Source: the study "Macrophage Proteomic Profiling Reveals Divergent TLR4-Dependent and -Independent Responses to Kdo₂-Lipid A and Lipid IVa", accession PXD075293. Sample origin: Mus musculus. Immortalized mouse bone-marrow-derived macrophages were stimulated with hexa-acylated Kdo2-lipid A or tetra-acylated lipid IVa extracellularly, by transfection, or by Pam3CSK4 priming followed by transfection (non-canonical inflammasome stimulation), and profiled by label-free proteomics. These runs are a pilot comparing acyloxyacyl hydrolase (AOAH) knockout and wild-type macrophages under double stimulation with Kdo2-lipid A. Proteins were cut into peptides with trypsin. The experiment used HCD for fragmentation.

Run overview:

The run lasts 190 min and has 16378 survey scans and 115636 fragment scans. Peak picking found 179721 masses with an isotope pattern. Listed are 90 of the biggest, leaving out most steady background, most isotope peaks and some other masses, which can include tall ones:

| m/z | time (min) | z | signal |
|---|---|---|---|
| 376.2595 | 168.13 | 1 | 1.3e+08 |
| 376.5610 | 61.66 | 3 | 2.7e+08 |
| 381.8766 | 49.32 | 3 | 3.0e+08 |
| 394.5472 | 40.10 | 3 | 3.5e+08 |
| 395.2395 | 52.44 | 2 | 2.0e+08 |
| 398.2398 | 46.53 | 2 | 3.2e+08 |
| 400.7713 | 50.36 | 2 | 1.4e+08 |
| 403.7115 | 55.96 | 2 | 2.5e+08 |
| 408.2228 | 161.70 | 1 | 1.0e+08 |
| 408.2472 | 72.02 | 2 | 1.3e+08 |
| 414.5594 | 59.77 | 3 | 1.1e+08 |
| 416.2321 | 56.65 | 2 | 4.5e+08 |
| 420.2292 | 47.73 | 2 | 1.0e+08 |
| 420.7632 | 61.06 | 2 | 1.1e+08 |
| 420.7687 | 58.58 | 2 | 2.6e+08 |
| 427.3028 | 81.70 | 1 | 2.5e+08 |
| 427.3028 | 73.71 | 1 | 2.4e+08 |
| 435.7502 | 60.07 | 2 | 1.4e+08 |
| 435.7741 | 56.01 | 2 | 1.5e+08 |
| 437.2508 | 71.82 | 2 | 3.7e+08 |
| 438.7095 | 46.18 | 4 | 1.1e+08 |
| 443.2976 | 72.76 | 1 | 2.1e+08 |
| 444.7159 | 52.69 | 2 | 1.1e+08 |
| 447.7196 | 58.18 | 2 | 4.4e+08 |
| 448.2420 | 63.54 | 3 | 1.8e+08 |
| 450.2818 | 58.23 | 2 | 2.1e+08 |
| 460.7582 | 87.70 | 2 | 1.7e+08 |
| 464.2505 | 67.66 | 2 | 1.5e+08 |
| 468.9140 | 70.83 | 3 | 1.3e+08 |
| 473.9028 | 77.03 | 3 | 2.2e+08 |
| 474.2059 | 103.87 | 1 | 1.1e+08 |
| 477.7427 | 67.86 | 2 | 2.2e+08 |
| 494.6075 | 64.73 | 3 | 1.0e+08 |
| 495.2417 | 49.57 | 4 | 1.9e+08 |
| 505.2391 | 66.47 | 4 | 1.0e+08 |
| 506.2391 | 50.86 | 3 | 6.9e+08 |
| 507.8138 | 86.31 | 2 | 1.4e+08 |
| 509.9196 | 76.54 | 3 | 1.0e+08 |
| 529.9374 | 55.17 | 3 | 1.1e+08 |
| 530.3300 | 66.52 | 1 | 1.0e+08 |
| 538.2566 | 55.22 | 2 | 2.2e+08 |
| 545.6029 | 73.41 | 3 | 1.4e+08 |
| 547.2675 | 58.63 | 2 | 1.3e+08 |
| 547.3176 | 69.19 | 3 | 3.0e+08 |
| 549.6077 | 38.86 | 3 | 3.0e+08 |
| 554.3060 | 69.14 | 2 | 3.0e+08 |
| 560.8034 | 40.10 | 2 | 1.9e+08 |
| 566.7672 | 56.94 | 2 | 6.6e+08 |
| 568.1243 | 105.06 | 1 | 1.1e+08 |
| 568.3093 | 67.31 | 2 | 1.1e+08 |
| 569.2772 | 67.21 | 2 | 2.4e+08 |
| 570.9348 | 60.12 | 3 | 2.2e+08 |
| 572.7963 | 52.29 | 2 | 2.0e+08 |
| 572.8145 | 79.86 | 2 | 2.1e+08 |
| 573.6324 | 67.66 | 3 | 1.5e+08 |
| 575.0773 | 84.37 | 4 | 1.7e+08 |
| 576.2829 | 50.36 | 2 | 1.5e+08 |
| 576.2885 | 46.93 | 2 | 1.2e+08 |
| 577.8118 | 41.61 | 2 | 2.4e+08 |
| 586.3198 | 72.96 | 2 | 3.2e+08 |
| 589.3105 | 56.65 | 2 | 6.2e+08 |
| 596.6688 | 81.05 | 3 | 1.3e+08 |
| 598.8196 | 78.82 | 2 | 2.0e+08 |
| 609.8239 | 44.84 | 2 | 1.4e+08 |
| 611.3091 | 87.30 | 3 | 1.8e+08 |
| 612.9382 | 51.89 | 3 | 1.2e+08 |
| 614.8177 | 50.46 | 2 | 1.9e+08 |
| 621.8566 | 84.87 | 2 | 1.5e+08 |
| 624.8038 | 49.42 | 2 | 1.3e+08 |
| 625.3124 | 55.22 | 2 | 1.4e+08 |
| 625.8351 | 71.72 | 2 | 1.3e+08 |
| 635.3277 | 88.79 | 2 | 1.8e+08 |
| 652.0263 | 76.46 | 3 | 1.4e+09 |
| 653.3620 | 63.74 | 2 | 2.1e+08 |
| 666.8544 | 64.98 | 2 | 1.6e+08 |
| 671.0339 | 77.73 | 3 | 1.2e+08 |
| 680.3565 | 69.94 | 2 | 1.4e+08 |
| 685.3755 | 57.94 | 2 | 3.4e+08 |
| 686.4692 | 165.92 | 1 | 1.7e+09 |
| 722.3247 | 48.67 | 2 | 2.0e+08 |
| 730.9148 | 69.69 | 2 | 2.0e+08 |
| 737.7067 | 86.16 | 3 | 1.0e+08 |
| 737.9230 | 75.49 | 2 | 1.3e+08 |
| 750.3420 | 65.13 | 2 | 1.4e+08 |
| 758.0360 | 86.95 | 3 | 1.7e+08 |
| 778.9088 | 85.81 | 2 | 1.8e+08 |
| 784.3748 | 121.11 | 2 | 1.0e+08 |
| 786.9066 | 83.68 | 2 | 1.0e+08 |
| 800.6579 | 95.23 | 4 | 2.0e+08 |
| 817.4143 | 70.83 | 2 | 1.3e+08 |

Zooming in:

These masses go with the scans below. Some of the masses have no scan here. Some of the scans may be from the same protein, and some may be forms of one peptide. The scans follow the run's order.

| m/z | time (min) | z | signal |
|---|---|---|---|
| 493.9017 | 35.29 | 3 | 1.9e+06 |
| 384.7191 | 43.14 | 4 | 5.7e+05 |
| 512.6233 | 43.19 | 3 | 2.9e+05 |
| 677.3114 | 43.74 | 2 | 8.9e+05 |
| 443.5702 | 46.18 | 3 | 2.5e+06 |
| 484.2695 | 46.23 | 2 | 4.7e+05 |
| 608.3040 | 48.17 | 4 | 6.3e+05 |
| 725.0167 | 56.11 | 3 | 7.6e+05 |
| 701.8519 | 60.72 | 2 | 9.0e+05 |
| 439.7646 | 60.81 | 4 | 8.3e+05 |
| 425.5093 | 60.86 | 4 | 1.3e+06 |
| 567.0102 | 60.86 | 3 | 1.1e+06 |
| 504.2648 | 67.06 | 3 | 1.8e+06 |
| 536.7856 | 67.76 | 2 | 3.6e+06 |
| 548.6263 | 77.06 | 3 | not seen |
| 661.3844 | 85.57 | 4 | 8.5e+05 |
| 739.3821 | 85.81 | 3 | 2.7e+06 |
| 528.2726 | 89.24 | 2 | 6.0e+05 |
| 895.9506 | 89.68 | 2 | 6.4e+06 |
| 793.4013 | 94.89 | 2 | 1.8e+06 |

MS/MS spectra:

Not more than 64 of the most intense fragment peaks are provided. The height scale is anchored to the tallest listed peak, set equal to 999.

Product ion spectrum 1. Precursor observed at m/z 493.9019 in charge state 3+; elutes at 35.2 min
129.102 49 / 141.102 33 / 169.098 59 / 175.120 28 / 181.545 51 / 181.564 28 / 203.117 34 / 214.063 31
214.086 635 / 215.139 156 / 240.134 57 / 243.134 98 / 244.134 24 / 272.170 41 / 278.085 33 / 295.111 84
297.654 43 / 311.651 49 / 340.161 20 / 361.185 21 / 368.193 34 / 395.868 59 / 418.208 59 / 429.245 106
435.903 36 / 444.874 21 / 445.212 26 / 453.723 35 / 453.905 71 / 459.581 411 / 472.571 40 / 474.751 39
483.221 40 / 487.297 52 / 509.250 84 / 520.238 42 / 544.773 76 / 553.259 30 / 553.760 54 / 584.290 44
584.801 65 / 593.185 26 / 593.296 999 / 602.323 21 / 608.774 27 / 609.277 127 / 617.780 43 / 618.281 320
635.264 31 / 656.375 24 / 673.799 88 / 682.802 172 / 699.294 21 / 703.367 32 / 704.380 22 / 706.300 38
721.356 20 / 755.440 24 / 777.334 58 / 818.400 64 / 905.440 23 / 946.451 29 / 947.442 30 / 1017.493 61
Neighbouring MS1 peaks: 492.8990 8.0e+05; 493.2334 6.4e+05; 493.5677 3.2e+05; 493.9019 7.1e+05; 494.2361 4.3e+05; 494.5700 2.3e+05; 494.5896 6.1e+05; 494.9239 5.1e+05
Peptide call: FM(ox)PAAQDTDSKPR
How sure: 0.99
Peak identities: y1 at 175.12 | PAA internal at 240.13 | y2 at 272.17 | b2 at 295.11 | PAAQ internal at 368.19 | y11+++ at 395.87 | y12+++ at 444.87 | y12+++ isotope at 445.21 | prec-CH4SO+++ at 472.57 | PAAQD internal at 483.22 | y4 at 487.30 | y9++ at 509.25 | y10++ at 544.77 | y11-H2O++ at 584.29 | y11++ at 593.30 | y5 at 602.32 | y6 at 703.37 | y7 at 818.40 | y8 at 946.45 | y9 at 1017.49
Likely co-fragmented peptide: LEEAEKAADESER (3+), giving b2 at 243.13 | y4 at 520.24 | y5 at 635.26 | y6 at 706.30 | y7 at 777.33

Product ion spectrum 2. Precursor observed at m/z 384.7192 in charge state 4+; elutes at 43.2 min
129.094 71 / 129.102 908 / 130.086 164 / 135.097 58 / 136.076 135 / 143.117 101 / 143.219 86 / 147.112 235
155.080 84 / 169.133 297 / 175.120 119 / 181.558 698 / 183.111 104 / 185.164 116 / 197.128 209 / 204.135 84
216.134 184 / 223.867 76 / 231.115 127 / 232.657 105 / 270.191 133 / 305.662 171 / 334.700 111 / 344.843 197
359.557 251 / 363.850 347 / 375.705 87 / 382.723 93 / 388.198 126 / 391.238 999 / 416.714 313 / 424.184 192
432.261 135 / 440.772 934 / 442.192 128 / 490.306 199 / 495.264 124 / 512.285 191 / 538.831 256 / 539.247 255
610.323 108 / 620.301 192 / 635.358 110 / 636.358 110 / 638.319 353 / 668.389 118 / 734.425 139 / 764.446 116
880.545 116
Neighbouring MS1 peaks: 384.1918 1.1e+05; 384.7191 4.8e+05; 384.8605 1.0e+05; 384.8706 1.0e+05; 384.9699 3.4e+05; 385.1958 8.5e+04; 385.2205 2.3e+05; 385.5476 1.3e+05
Peptide call: EDSKPVVLRPPGNK
How sure: 0.99
Peak identities: y1-H2O at 129.10 | y1-NH3 at 130.09 | y1 at 147.11 | PG internal at 155.08 | PV-CO internal at 169.13 | PV internal at 197.13 | SK internal at 216.13 | LR internal at 270.19 | y6++ at 334.70 | y10+++ at 359.56 | y7-NH3++ at 382.72 | y7++ at 391.24 | y8-NH3++ at 432.26 | y8++ at 440.77 | b4-H2O at 442.19 | y9++ at 490.31 | y5-NH3 at 495.26 | y5 at 512.29 | y10++ at 538.83 | b5-H2O at 539.25 | b6-H2O at 638.32 | y6 at 668.39 | y7-NH3 at 764.45 | y8 at 880.55

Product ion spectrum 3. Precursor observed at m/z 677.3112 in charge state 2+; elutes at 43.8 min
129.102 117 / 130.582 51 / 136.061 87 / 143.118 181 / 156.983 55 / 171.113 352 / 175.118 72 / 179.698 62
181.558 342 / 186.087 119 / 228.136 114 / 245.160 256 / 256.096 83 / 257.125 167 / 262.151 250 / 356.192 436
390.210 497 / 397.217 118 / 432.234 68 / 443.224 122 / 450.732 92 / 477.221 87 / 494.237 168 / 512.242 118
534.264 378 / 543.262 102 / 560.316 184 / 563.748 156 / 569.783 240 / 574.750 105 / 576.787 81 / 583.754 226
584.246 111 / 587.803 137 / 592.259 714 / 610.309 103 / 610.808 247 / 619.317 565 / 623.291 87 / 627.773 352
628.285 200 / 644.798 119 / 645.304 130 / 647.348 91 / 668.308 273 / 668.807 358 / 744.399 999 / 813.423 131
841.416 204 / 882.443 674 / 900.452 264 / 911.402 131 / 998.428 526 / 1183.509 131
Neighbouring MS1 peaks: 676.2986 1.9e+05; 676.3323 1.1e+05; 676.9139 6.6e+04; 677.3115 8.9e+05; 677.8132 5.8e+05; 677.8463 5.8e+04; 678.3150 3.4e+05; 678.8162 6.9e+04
Peptide call: VAGQSS(ph)PSGIQSR
How sure: 0.99
Peak identities: a2 at 143.12 | b2 at 171.11 | y1 at 175.12 | GQ internal at 186.09 | b3 at 228.14 | AGQ internal at 257.13 | y2 at 262.15 | b4 at 356.19 | y3 at 390.21 | b5 at 443.22 | y9-H3PO4++ at 450.73 | b6-H3PO4 at 512.24 | y5 at 560.32 | y10++ at 563.75 | y11++ at 592.26 | y12++ at 627.77 | y6 at 647.35 | prec-H2O++ at 668.31 | prec-H2O++ isotope at 668.81 | y7 at 744.40 | y8-H3PO4 at 813.42 | y9-H3PO4 at 900.45 | y8 at 911.40 | y9 at 998.43 | y11 at 1183.51

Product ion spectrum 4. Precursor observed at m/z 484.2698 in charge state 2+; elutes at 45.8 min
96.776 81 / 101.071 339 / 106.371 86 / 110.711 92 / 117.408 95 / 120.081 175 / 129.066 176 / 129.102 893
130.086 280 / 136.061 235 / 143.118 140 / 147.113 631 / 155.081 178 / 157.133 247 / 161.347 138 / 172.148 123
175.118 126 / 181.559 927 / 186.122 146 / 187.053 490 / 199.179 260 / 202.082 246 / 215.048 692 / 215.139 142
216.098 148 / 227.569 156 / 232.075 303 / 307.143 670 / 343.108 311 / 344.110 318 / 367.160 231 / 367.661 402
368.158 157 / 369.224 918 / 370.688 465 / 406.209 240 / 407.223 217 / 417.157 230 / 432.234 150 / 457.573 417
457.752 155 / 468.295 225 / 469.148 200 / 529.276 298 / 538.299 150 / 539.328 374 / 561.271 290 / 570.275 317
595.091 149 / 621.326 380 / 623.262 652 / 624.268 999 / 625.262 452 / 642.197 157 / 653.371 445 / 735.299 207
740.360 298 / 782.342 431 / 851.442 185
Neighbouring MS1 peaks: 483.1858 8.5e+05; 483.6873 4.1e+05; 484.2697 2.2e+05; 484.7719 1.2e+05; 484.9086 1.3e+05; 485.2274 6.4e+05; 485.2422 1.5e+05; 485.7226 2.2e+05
Peptide call: NSLNAVPPR
How sure: 0.90
Peak identities: y1 at 175.12 | b2 at 202.08 | y3 at 369.22 | y4 at 468.30 | y5 at 539.33 | y6 at 653.37

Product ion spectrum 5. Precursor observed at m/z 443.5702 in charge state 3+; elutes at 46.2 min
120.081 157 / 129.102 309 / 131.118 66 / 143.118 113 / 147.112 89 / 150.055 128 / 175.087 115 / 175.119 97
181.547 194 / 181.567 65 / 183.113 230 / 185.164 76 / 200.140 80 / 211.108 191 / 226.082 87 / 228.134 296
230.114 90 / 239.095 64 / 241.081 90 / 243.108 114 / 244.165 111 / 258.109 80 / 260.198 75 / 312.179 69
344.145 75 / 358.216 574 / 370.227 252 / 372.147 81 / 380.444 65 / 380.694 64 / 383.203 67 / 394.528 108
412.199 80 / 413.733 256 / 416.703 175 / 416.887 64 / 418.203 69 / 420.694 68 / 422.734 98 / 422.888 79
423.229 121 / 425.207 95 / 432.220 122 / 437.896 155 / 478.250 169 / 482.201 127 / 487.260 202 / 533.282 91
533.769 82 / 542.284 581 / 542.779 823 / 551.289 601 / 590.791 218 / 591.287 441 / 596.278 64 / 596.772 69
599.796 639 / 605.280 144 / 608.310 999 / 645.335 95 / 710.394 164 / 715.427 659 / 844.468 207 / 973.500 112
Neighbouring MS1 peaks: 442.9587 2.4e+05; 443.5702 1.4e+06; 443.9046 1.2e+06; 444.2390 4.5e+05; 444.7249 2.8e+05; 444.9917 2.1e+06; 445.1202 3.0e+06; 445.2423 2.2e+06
Peptide call: LNQEEPARFPK
How sure: 0.99
Peak identities: imm(F) at 120.08 | y1-H2O at 129.10 | y1 at 147.11 | a2 at 200.14 | b2-NH3 at 211.11 | b2 at 228.13 | QE-CO internal at 230.11 | NQ internal at 243.11 | y2 at 244.17 | QE internal at 258.11 | y6++ at 358.22 | y7-H2O++ at 413.73 | y7++ at 422.73 | prec-NH3+++ at 437.90 | y8-H2O++ at 478.25 | y8++ at 487.26 | y9-H2O++ at 542.28 | y9-NH3++ at 542.78 | y9++ at 551.29 | b5-H2O at 596.28 | y10-NH3++ at 599.80 | y10++ at 608.31 | y6 at 715.43 | y7 at 844.47 | y8 at 973.50

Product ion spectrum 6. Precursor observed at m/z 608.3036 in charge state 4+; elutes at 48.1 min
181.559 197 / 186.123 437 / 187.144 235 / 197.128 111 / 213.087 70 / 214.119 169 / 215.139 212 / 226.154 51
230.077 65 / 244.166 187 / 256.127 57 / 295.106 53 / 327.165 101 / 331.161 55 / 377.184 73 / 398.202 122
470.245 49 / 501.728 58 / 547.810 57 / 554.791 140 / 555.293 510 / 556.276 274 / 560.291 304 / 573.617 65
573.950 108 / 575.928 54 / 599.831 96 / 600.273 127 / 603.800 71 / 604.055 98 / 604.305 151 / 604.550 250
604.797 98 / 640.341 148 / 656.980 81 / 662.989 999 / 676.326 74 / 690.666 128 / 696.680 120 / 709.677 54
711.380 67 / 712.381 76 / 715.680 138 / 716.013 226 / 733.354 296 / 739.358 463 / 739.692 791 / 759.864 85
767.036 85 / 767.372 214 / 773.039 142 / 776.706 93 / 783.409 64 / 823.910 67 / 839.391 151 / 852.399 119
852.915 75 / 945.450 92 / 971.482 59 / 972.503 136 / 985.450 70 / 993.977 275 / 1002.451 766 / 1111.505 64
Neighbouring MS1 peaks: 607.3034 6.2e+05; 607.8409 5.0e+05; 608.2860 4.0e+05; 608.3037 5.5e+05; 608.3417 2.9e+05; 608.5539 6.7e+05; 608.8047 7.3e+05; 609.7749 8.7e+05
Peptide call: LTAGTPWGQSQEKEGDKNSATPK
How sure: 0.90
Peak identities: a2 at 187.14 | b2-H2O at 197.13 | b2 at 215.14 | y2-H2O at 226.15 | y2 at 244.17 | GTP internal at 256.13 | AGTP internal at 327.17 | TAGT internal at 331.16 | prec-H2O++++ at 603.80 | prec-H2O++++ isotope at 604.06 | prec-H2O++++ 2nd isotope at 604.31 | y18+++ at 662.99 | y19+++ at 696.68 | y20+++ at 715.68 | y20+++ isotope at 716.01 | y21+++ at 739.36 | y21+++ isotope at 739.69 | y14++ at 759.86 | y22+++ at 773.04 | y15++ at 823.91 | y17++ at 945.45 | y18++ at 993.98

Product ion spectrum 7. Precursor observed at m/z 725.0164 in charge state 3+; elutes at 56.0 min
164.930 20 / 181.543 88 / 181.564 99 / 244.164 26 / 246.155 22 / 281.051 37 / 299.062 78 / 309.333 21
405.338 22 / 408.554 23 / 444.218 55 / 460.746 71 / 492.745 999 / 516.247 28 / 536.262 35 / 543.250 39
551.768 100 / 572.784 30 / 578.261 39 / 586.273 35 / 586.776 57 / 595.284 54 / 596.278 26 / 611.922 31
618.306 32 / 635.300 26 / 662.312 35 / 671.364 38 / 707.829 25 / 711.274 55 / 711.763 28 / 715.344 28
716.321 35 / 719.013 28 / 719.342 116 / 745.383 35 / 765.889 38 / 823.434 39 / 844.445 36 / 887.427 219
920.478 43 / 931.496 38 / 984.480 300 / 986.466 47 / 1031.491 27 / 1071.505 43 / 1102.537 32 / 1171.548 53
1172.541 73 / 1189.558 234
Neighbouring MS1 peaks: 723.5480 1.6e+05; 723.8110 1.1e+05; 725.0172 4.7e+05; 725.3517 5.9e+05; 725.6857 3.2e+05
Peptide call: KNLFDNQGNASPPAGPSSM(ox)PK
How sure: 0.90
Peak identities: y2 at 244.16 | y9++ at 444.22 | y10-CH4SO++ at 460.75 | y10++ at 492.75 | b9++ at 516.25 | y11++ at 536.26 | b10-NH3++ at 543.25 | b10++ at 551.77 | b11-H2O++ at 586.27 | b11-NH3++ at 586.78 | b11++ at 595.28 | b12-NH3++ at 635.30 | y6 at 662.31 | b6-NH3 at 715.34 | prec-H2O+++ at 719.01 | y7 at 719.34 | y9-CH4SO at 823.43 | y9 at 887.43 | y10-CH4SO at 920.48 | y10 at 984.48 | b9 at 1031.49 | y11 at 1071.51 | b10 at 1102.54 | b11-H2O at 1171.55 | b11-NH3 at 1172.54 | b11 at 1189.56

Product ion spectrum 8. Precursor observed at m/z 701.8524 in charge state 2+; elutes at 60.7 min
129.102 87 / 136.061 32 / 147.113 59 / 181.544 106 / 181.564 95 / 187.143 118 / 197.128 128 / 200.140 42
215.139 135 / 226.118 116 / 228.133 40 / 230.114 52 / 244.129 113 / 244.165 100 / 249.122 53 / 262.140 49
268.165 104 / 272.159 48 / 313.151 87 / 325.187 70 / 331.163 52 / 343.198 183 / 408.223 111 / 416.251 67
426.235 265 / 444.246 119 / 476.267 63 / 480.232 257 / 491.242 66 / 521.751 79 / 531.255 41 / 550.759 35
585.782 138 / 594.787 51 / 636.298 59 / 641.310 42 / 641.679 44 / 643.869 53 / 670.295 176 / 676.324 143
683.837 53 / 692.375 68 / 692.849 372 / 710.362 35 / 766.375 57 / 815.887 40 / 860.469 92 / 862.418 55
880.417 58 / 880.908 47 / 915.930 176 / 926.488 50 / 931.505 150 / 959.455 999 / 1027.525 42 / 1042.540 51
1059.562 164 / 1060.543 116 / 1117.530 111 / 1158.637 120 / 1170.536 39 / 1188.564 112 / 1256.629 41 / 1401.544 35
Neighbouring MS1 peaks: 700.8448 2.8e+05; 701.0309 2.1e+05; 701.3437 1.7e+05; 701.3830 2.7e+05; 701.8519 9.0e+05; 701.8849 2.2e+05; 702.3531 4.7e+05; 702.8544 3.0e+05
Peptide call: LTAGTPWGQSQEK
How sure: 0.99
Peak identities: y1-H2O at 129.10 | y1 at 147.11 | a2 at 187.14 | b2-H2O at 197.13 | b2 at 215.14 | TAG internal at 230.11 | b3-H2O at 268.17 | b4-H2O at 325.19 | TAGT internal at 331.16 | b4 at 343.20 | a5 at 416.25 | b5-H2O at 426.24 | b5 at 444.25 | y8++ at 480.23 | y4 at 491.24 | y9-H2O++ at 521.75 | y10-NH3++ at 550.76 | y11-H2O++ at 585.78 | y11++ at 594.79 | y12-H2O++ at 636.30 | y6 at 676.32 | prec-H2O++ at 692.85 | y7 at 862.42 | y8 at 959.46 | y10 at 1117.53 | y11 at 1188.56
Likely co-fragmented peptide: DKVQAGDVITIDK (2+), giving b2 at 244.13 | y2 at 262.14 | y8 at 860.47 | b9 at 926.49 | y9 at 931.51 | y10 at 1059.56 | y11 at 1158.64

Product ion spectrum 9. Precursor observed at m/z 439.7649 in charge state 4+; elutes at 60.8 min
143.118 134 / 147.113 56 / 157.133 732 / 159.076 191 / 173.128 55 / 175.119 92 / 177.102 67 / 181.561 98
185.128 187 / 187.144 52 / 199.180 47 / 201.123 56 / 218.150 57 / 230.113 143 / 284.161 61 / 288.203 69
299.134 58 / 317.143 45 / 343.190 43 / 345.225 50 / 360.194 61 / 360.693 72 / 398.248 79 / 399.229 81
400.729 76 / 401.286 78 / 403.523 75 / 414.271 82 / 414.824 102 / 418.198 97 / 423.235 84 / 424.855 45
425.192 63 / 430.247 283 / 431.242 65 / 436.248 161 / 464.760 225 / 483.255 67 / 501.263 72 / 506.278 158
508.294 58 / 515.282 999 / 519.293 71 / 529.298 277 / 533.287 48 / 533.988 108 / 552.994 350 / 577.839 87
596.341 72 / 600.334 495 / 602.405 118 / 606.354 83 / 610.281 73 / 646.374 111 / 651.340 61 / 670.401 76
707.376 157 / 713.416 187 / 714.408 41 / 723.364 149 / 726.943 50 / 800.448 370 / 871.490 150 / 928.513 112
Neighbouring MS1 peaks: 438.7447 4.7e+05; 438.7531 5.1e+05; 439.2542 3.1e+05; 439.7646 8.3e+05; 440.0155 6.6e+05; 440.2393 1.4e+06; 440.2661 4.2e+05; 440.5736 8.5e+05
Peptide call: VGFLKPVSPK(cam)PTSLTK
How sure: 0.35
Alternative assignments: something unlisted, probability 0.65
Peak identities: y1 at 147.11 | y9++ at 508.29 | y14+++ at 533.99 | y15+++ at 552.99 | y11++ at 606.35 | y6 at 646.37 | y12++ at 670.40 | y13++ at 726.94

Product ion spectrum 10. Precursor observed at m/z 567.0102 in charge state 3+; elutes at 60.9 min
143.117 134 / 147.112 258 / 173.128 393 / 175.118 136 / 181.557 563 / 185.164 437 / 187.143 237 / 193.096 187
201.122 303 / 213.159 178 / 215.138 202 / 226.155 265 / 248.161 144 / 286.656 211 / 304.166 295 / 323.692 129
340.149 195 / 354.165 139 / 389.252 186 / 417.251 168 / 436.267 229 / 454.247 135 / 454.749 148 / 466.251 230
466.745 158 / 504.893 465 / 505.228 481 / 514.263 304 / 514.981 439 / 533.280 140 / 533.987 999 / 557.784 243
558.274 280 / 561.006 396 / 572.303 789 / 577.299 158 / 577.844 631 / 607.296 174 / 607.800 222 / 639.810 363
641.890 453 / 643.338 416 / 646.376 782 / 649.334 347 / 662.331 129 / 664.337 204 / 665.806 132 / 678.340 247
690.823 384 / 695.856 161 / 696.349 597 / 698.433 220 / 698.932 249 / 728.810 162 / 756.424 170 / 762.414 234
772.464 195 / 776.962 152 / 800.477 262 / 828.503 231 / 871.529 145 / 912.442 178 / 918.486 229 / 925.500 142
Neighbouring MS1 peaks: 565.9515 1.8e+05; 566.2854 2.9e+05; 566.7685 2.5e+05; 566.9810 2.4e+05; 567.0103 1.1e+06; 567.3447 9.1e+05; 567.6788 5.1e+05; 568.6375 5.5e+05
Peptide call: VGFLKPVSPKPTSLTK
How sure: 0.99
Peak identities: y1 at 147.11 | y2 at 248.16 | b3 at 304.17 | y6++ at 323.69 | a4 at 389.25 | b4 at 417.25 | y8++ at 436.27 | y14+++ at 514.98 | y15+++ at 533.99 | prec-H2O+++ at 561.01 | y11++ at 577.84 | y12++ at 641.89 | y6 at 646.38 | y13++ at 698.43 | y13++ isotope at 698.93 | b15++ at 776.96 | y15++ at 800.48 | b8 at 828.50 | y8 at 871.53

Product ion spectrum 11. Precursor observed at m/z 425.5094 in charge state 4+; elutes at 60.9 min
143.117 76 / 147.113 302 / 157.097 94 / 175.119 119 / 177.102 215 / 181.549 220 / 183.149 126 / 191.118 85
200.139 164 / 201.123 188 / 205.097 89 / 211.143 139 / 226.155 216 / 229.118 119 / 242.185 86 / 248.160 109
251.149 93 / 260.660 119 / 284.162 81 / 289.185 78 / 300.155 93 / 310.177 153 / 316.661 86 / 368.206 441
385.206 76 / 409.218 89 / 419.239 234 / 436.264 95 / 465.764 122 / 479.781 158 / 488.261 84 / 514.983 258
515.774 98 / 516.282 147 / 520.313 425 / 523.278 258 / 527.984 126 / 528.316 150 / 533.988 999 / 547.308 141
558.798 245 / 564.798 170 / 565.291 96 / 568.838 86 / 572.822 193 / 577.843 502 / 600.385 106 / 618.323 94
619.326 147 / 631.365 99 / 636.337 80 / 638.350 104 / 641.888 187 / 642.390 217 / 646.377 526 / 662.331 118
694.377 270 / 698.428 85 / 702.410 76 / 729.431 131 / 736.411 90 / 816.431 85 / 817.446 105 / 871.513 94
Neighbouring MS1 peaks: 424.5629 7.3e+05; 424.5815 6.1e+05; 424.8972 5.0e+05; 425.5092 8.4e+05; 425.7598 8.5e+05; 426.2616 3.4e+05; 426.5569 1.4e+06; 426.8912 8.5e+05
The same neutral mass as scan 10, in a different charge state and at about the same time. The peaks in common include scan 10's y6, y8, y8++, y11++, y12++, y13++, y14+++ and y15+++.
Peptide call: VGFLKPVSPKPTSLTK
How sure: 0.99
Peak identities: y1 at 147.11 | b2 at 157.10 | y2 at 248.16 | PVS internal at 284.16 | y8++ at 436.26 | y9++ at 479.78 | y14+++ at 514.98 | y10-H2O++ at 520.31 | b5-NH3 at 528.32 | y15+++ at 533.99 | y11-H2O++ at 568.84 | y11++ at 577.84 | y12++ at 641.89 | b6 at 642.39 | y6 at 646.38 | y13++ at 698.43 | y8 at 871.51

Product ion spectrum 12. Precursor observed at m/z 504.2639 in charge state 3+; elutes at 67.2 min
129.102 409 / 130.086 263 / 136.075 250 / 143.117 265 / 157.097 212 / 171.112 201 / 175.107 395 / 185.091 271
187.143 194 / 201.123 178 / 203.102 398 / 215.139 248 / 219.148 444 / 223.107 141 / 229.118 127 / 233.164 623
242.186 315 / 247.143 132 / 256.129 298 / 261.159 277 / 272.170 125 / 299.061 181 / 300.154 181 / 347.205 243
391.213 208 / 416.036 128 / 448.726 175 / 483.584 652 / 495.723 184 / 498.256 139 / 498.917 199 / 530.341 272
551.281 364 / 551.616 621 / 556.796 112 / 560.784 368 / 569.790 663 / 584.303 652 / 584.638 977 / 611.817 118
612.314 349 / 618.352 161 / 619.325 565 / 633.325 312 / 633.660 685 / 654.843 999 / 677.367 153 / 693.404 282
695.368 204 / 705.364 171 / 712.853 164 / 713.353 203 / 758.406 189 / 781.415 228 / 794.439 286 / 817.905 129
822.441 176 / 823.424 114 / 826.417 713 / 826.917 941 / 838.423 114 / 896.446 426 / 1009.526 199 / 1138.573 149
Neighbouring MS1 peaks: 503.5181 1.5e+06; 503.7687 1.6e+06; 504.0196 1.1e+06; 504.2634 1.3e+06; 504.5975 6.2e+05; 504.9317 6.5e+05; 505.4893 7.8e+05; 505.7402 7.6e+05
Peptide call: TTAVEIDYDSLKR
How sure: 0.99
Peak identities: imm(Y) at 136.08 | a2 at 175.11 | b2-H2O at 185.09 | b2 at 203.10 | b3-H2O at 256.13 | AVE internal at 300.15 | y6++ at 391.21 | y7++ at 448.73 | prec-H2O+++ at 498.26 | y9-H2O++ at 560.78 | y9++ at 569.79 | y5 at 618.35 | y10++ at 619.33 | y11++ at 654.84 | y12++ at 705.36 | y6 at 781.42 | y7 at 896.45 | y8 at 1009.53 | y9 at 1138.57

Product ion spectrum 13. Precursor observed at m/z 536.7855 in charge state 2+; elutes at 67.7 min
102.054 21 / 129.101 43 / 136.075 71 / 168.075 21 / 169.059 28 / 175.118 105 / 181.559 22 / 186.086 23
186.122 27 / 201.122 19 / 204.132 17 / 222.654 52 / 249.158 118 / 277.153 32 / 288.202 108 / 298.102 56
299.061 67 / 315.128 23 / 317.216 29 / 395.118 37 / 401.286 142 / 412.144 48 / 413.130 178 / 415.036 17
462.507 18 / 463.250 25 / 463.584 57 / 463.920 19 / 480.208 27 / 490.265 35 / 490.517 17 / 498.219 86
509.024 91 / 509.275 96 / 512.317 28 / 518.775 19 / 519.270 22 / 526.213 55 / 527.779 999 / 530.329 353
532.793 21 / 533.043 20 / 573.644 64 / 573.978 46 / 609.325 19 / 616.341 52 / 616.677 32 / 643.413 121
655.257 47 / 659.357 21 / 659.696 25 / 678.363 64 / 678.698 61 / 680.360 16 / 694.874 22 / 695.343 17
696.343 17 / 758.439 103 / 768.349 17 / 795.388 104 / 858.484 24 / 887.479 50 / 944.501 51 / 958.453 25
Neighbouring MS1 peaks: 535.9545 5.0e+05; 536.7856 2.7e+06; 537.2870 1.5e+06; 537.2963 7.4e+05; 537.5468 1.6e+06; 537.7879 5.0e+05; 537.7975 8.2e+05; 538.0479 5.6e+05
Peptide call: QGEDIEIIR
How sure: 0.99
Peak identities: imm(E) at 102.05 | b2-H2O at 168.08 | b2-NH3 at 169.06 | y1 at 175.12 | b2 at 186.09 | y2 at 288.20 | b3-NH3 at 298.10 | b3 at 315.13 | y3 at 401.29 | b4-H2O at 412.14 | b4-NH3 at 413.13 | y4-H2O at 512.32 | b5-NH3 at 526.21 | prec-H2O++ at 527.78 | y4 at 530.33 | y5 at 643.41 | b6-NH3 at 655.26 | y6 at 758.44 | y7 at 887.48 | y8 at 944.50

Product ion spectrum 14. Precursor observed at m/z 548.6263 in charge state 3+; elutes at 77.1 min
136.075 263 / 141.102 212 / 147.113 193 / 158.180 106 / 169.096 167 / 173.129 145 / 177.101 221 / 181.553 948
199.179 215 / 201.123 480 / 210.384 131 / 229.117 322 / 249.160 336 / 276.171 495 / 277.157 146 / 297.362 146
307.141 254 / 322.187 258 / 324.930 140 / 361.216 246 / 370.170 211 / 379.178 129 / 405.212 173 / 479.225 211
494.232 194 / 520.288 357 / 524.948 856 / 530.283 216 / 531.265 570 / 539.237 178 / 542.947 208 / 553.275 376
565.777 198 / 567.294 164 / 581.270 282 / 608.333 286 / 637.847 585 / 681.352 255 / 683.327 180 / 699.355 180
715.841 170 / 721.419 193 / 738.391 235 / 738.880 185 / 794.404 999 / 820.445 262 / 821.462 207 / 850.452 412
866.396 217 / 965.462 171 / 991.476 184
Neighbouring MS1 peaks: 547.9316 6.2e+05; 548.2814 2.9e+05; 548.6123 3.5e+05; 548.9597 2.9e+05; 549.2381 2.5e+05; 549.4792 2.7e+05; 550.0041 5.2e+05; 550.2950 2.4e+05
Peptide call: APNSPDVLEIEFK(cam)K
How sure: 0.25
Alternative assignments: APNSPDVLEIE(cam)FKK, probability 0.10; something unlisted, probability 0.65
The doubt is over which residue is modified.
Peak identities (top candidate): a2 at 141.10 | y1 at 147.11 | b2 at 169.10 | y5++ at 361.22 | b4 at 370.17 | y13+++ at 524.95 | prec-NH3+++ at 542.95 | y4 at 608.33 | y10++ at 637.85 | y5 at 721.42 | y12++ at 738.39 | b8 at 794.40 | y6 at 850.45

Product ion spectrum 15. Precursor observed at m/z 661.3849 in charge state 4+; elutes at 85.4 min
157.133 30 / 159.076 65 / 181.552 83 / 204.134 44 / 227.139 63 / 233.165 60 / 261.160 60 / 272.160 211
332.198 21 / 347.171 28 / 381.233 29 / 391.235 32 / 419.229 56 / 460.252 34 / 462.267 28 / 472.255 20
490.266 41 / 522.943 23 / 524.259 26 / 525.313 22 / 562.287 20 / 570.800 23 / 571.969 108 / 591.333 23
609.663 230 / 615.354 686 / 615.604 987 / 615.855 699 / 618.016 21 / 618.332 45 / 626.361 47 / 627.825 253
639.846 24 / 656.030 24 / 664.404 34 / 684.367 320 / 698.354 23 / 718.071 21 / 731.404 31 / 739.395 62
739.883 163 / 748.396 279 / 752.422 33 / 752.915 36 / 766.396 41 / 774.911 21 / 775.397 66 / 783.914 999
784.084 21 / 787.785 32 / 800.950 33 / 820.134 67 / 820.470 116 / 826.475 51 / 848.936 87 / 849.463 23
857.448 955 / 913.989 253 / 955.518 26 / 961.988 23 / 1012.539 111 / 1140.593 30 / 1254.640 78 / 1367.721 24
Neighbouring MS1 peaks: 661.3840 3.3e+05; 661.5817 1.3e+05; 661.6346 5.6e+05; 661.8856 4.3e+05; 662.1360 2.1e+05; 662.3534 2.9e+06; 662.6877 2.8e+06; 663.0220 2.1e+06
Peptide call: ALPPLSVLGPPPPKPNRPPNVDLTR
How sure: 0.90
Peak identities: a2 at 157.13 | y23++++ at 615.35 | y23++++ isotope at 615.60 | y23++++ 2nd isotope at 615.86 | y17+++ at 618.02 | y11++ at 639.85 | y13++ at 752.42 | y22+++ at 787.79 | y14++ at 800.95 | y23+++ at 820.13 | y23+++ isotope at 820.47 | y15++ at 849.46

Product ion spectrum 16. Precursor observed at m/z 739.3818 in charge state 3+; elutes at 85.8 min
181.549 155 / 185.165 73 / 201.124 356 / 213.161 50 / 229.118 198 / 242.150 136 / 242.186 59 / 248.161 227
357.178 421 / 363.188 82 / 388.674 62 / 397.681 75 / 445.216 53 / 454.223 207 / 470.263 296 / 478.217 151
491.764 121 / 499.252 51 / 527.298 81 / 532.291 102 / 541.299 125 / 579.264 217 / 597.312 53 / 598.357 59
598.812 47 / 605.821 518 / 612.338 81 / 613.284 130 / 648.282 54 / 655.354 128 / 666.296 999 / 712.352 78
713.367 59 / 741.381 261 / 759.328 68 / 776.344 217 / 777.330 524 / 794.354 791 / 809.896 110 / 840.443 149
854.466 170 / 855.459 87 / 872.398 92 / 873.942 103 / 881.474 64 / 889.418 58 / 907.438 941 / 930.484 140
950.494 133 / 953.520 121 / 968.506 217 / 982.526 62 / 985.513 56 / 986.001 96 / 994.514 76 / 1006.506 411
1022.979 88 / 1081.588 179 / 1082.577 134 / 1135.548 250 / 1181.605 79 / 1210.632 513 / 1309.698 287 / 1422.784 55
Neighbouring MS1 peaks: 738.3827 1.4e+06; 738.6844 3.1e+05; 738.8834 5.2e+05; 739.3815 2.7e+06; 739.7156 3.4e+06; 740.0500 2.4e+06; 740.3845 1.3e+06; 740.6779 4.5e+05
Peptide call: DLQIKPGESLEVIQSTDDTK
How sure: 0.99
Peak identities: VI-CO internal at 185.17 | a2 at 201.12 | VI internal at 213.16 | b2 at 229.12 | LQ internal at 242.15 | IK internal at 242.19 | y2 at 248.16 | b3 at 357.18 | y3 at 363.19 | y7-H2O++ at 388.67 | y7++ at 397.68 | y8-H2O++ at 445.22 | y8++ at 454.22 | b4 at 470.26 | y4 at 478.22 | b10-H2O++ at 532.29 | b10++ at 541.30 | y5 at 579.26 | b11-NH3++ at 597.31 | b5 at 598.36 | b11++ at 605.82 | PGESLE internal at 613.28 | y6-H2O at 648.28 | b12++ at 655.35 | y6 at 666.30 | y7-H2O at 776.34 | y7-NH3 at 777.33 | y7 at 794.35 | y15++ at 809.90 | y16++ at 873.94 | b8 at 881.47 | y8 at 907.44 | y17++ at 930.48 | b9-H2O at 950.49 | b9 at 968.51 | y18-H2O++ at 985.51 | y18-NH3++ at 986.00 | y18++ at 994.51 | y9 at 1006.51 | b10 at 1081.59 | y10 at 1135.55 | b11 at 1210.63 | b12 at 1309.70 | b13 at 1422.78

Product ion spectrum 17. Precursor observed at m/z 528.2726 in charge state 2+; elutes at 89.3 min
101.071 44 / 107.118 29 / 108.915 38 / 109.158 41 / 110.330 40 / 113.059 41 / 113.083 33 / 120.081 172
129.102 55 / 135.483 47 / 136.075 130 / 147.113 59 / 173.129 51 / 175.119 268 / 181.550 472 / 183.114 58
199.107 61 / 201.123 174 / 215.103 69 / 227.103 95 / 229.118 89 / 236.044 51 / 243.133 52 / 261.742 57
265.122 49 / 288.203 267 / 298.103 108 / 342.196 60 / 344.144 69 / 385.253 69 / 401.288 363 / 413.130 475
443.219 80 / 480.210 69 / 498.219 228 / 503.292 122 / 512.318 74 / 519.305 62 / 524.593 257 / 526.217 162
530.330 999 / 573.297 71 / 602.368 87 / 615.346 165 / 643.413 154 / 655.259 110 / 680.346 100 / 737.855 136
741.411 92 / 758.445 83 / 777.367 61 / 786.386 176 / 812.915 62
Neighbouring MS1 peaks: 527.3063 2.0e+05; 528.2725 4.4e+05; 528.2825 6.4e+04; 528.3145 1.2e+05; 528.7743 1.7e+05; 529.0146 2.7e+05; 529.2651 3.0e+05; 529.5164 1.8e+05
Relative to scan 13, this peptide measures about 17.03 Da lighter. Shared peaks include that scan's y1, y2, y3, y4, y5 and y6. Moved by the same mass: scan 13's b3 to 298.10.
Peptide call: (pyro)-QGEDIEIIR
How sure: 0.99
Peak identities: imm(Q) at 101.07 | y1 at 175.12 | DI-CO internal at 201.12 | DI internal at 229.12 | IE internal at 243.13 | y2 at 288.20 | b3 at 298.10 | y3 at 401.29 | b4 at 413.13 | a5 at 498.22 | y4-H2O at 512.32 | b5 at 526.22 | y4 at 530.33 | y5 at 643.41 | b6 at 655.26 | y6-NH3 at 741.41 | y6 at 758.45

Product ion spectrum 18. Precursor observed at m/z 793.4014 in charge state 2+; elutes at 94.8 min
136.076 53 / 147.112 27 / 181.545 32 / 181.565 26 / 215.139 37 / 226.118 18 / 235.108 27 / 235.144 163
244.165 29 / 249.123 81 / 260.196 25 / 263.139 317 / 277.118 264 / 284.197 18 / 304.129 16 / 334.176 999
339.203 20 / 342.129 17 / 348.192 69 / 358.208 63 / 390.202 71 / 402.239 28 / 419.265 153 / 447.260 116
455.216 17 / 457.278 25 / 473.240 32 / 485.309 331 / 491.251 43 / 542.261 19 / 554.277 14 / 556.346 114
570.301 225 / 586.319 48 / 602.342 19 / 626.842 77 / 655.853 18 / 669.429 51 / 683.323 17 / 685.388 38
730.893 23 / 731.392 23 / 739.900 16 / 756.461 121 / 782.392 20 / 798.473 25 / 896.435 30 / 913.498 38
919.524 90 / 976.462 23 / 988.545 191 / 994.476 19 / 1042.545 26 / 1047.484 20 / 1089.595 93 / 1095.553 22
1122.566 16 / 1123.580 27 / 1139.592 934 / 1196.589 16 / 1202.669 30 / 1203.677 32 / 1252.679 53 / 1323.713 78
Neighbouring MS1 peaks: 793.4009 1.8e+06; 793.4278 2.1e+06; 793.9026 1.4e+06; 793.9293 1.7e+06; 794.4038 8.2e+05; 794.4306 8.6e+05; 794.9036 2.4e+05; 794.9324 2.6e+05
Peptide call: no confident match

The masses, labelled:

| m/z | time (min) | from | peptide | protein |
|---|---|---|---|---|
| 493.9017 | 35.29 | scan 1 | FM(ox)PAAQDTDSKPR | Fyb1 |
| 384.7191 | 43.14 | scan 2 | EDSKPVVLRPPGNK | Fyb1 |
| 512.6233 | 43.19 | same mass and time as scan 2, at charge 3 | EDSKPVVLRPPGNK | Fyb1 |
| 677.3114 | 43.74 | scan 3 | VAGQSS(ph)PSGIQSR | Fyb1 |
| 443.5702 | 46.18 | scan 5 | LNQEEPARFPK | Fyb1 |
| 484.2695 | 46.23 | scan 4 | NSLNAVPPR | Fyb1 |
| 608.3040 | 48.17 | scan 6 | LTAGTPWGQSQEKEGDKNSATPK | Fyb1 |
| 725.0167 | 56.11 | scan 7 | KNLFDNQGNASPPAGPSSM(ox)PK | Fyb1 |
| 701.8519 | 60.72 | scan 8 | LTAGTPWGQSQEK | Fyb1 |
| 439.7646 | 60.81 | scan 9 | VGFLKPVSPK(cam)PTSLTK (only a guess) | Fyb1, if the peptide is right |
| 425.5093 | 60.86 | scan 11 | VGFLKPVSPKPTSLTK | Fyb1 |
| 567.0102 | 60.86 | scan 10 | VGFLKPVSPKPTSLTK | Fyb1 |
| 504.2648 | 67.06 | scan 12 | TTAVEIDYDSLKR | Fyb1 |
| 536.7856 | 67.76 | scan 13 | QGEDIEIIR | Fyb1 |
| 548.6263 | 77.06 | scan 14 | APNSPDVLEIEFK(cam)K (only a guess) | Ass1, if the peptide is right |
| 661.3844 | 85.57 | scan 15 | ALPPLSVLGPPPPKPNRPPNVDLTR | Fyb1 |
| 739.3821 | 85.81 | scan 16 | DLQIKPGESLEVIQSTDDTK | Fyb1 |
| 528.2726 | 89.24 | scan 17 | (pyro)-QGEDIEIIR | Fyb1 |
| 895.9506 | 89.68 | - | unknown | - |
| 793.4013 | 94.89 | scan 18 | unknown | - |

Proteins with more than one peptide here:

- Scans 1, 2, 3, 4, 5, 6, 7, 8, 10, 11, 12, 13, 15, 16 and 17: 13 peptides of FYN-binding protein 1 (Fyb1, O35601). These scans cover residues 23-56, 107-136, 178-190, 294-304, 309-331, 334-358, 521-529, 552-564, 567-575 and 762-781 of its 819 residues. Scan 9 may belong here too.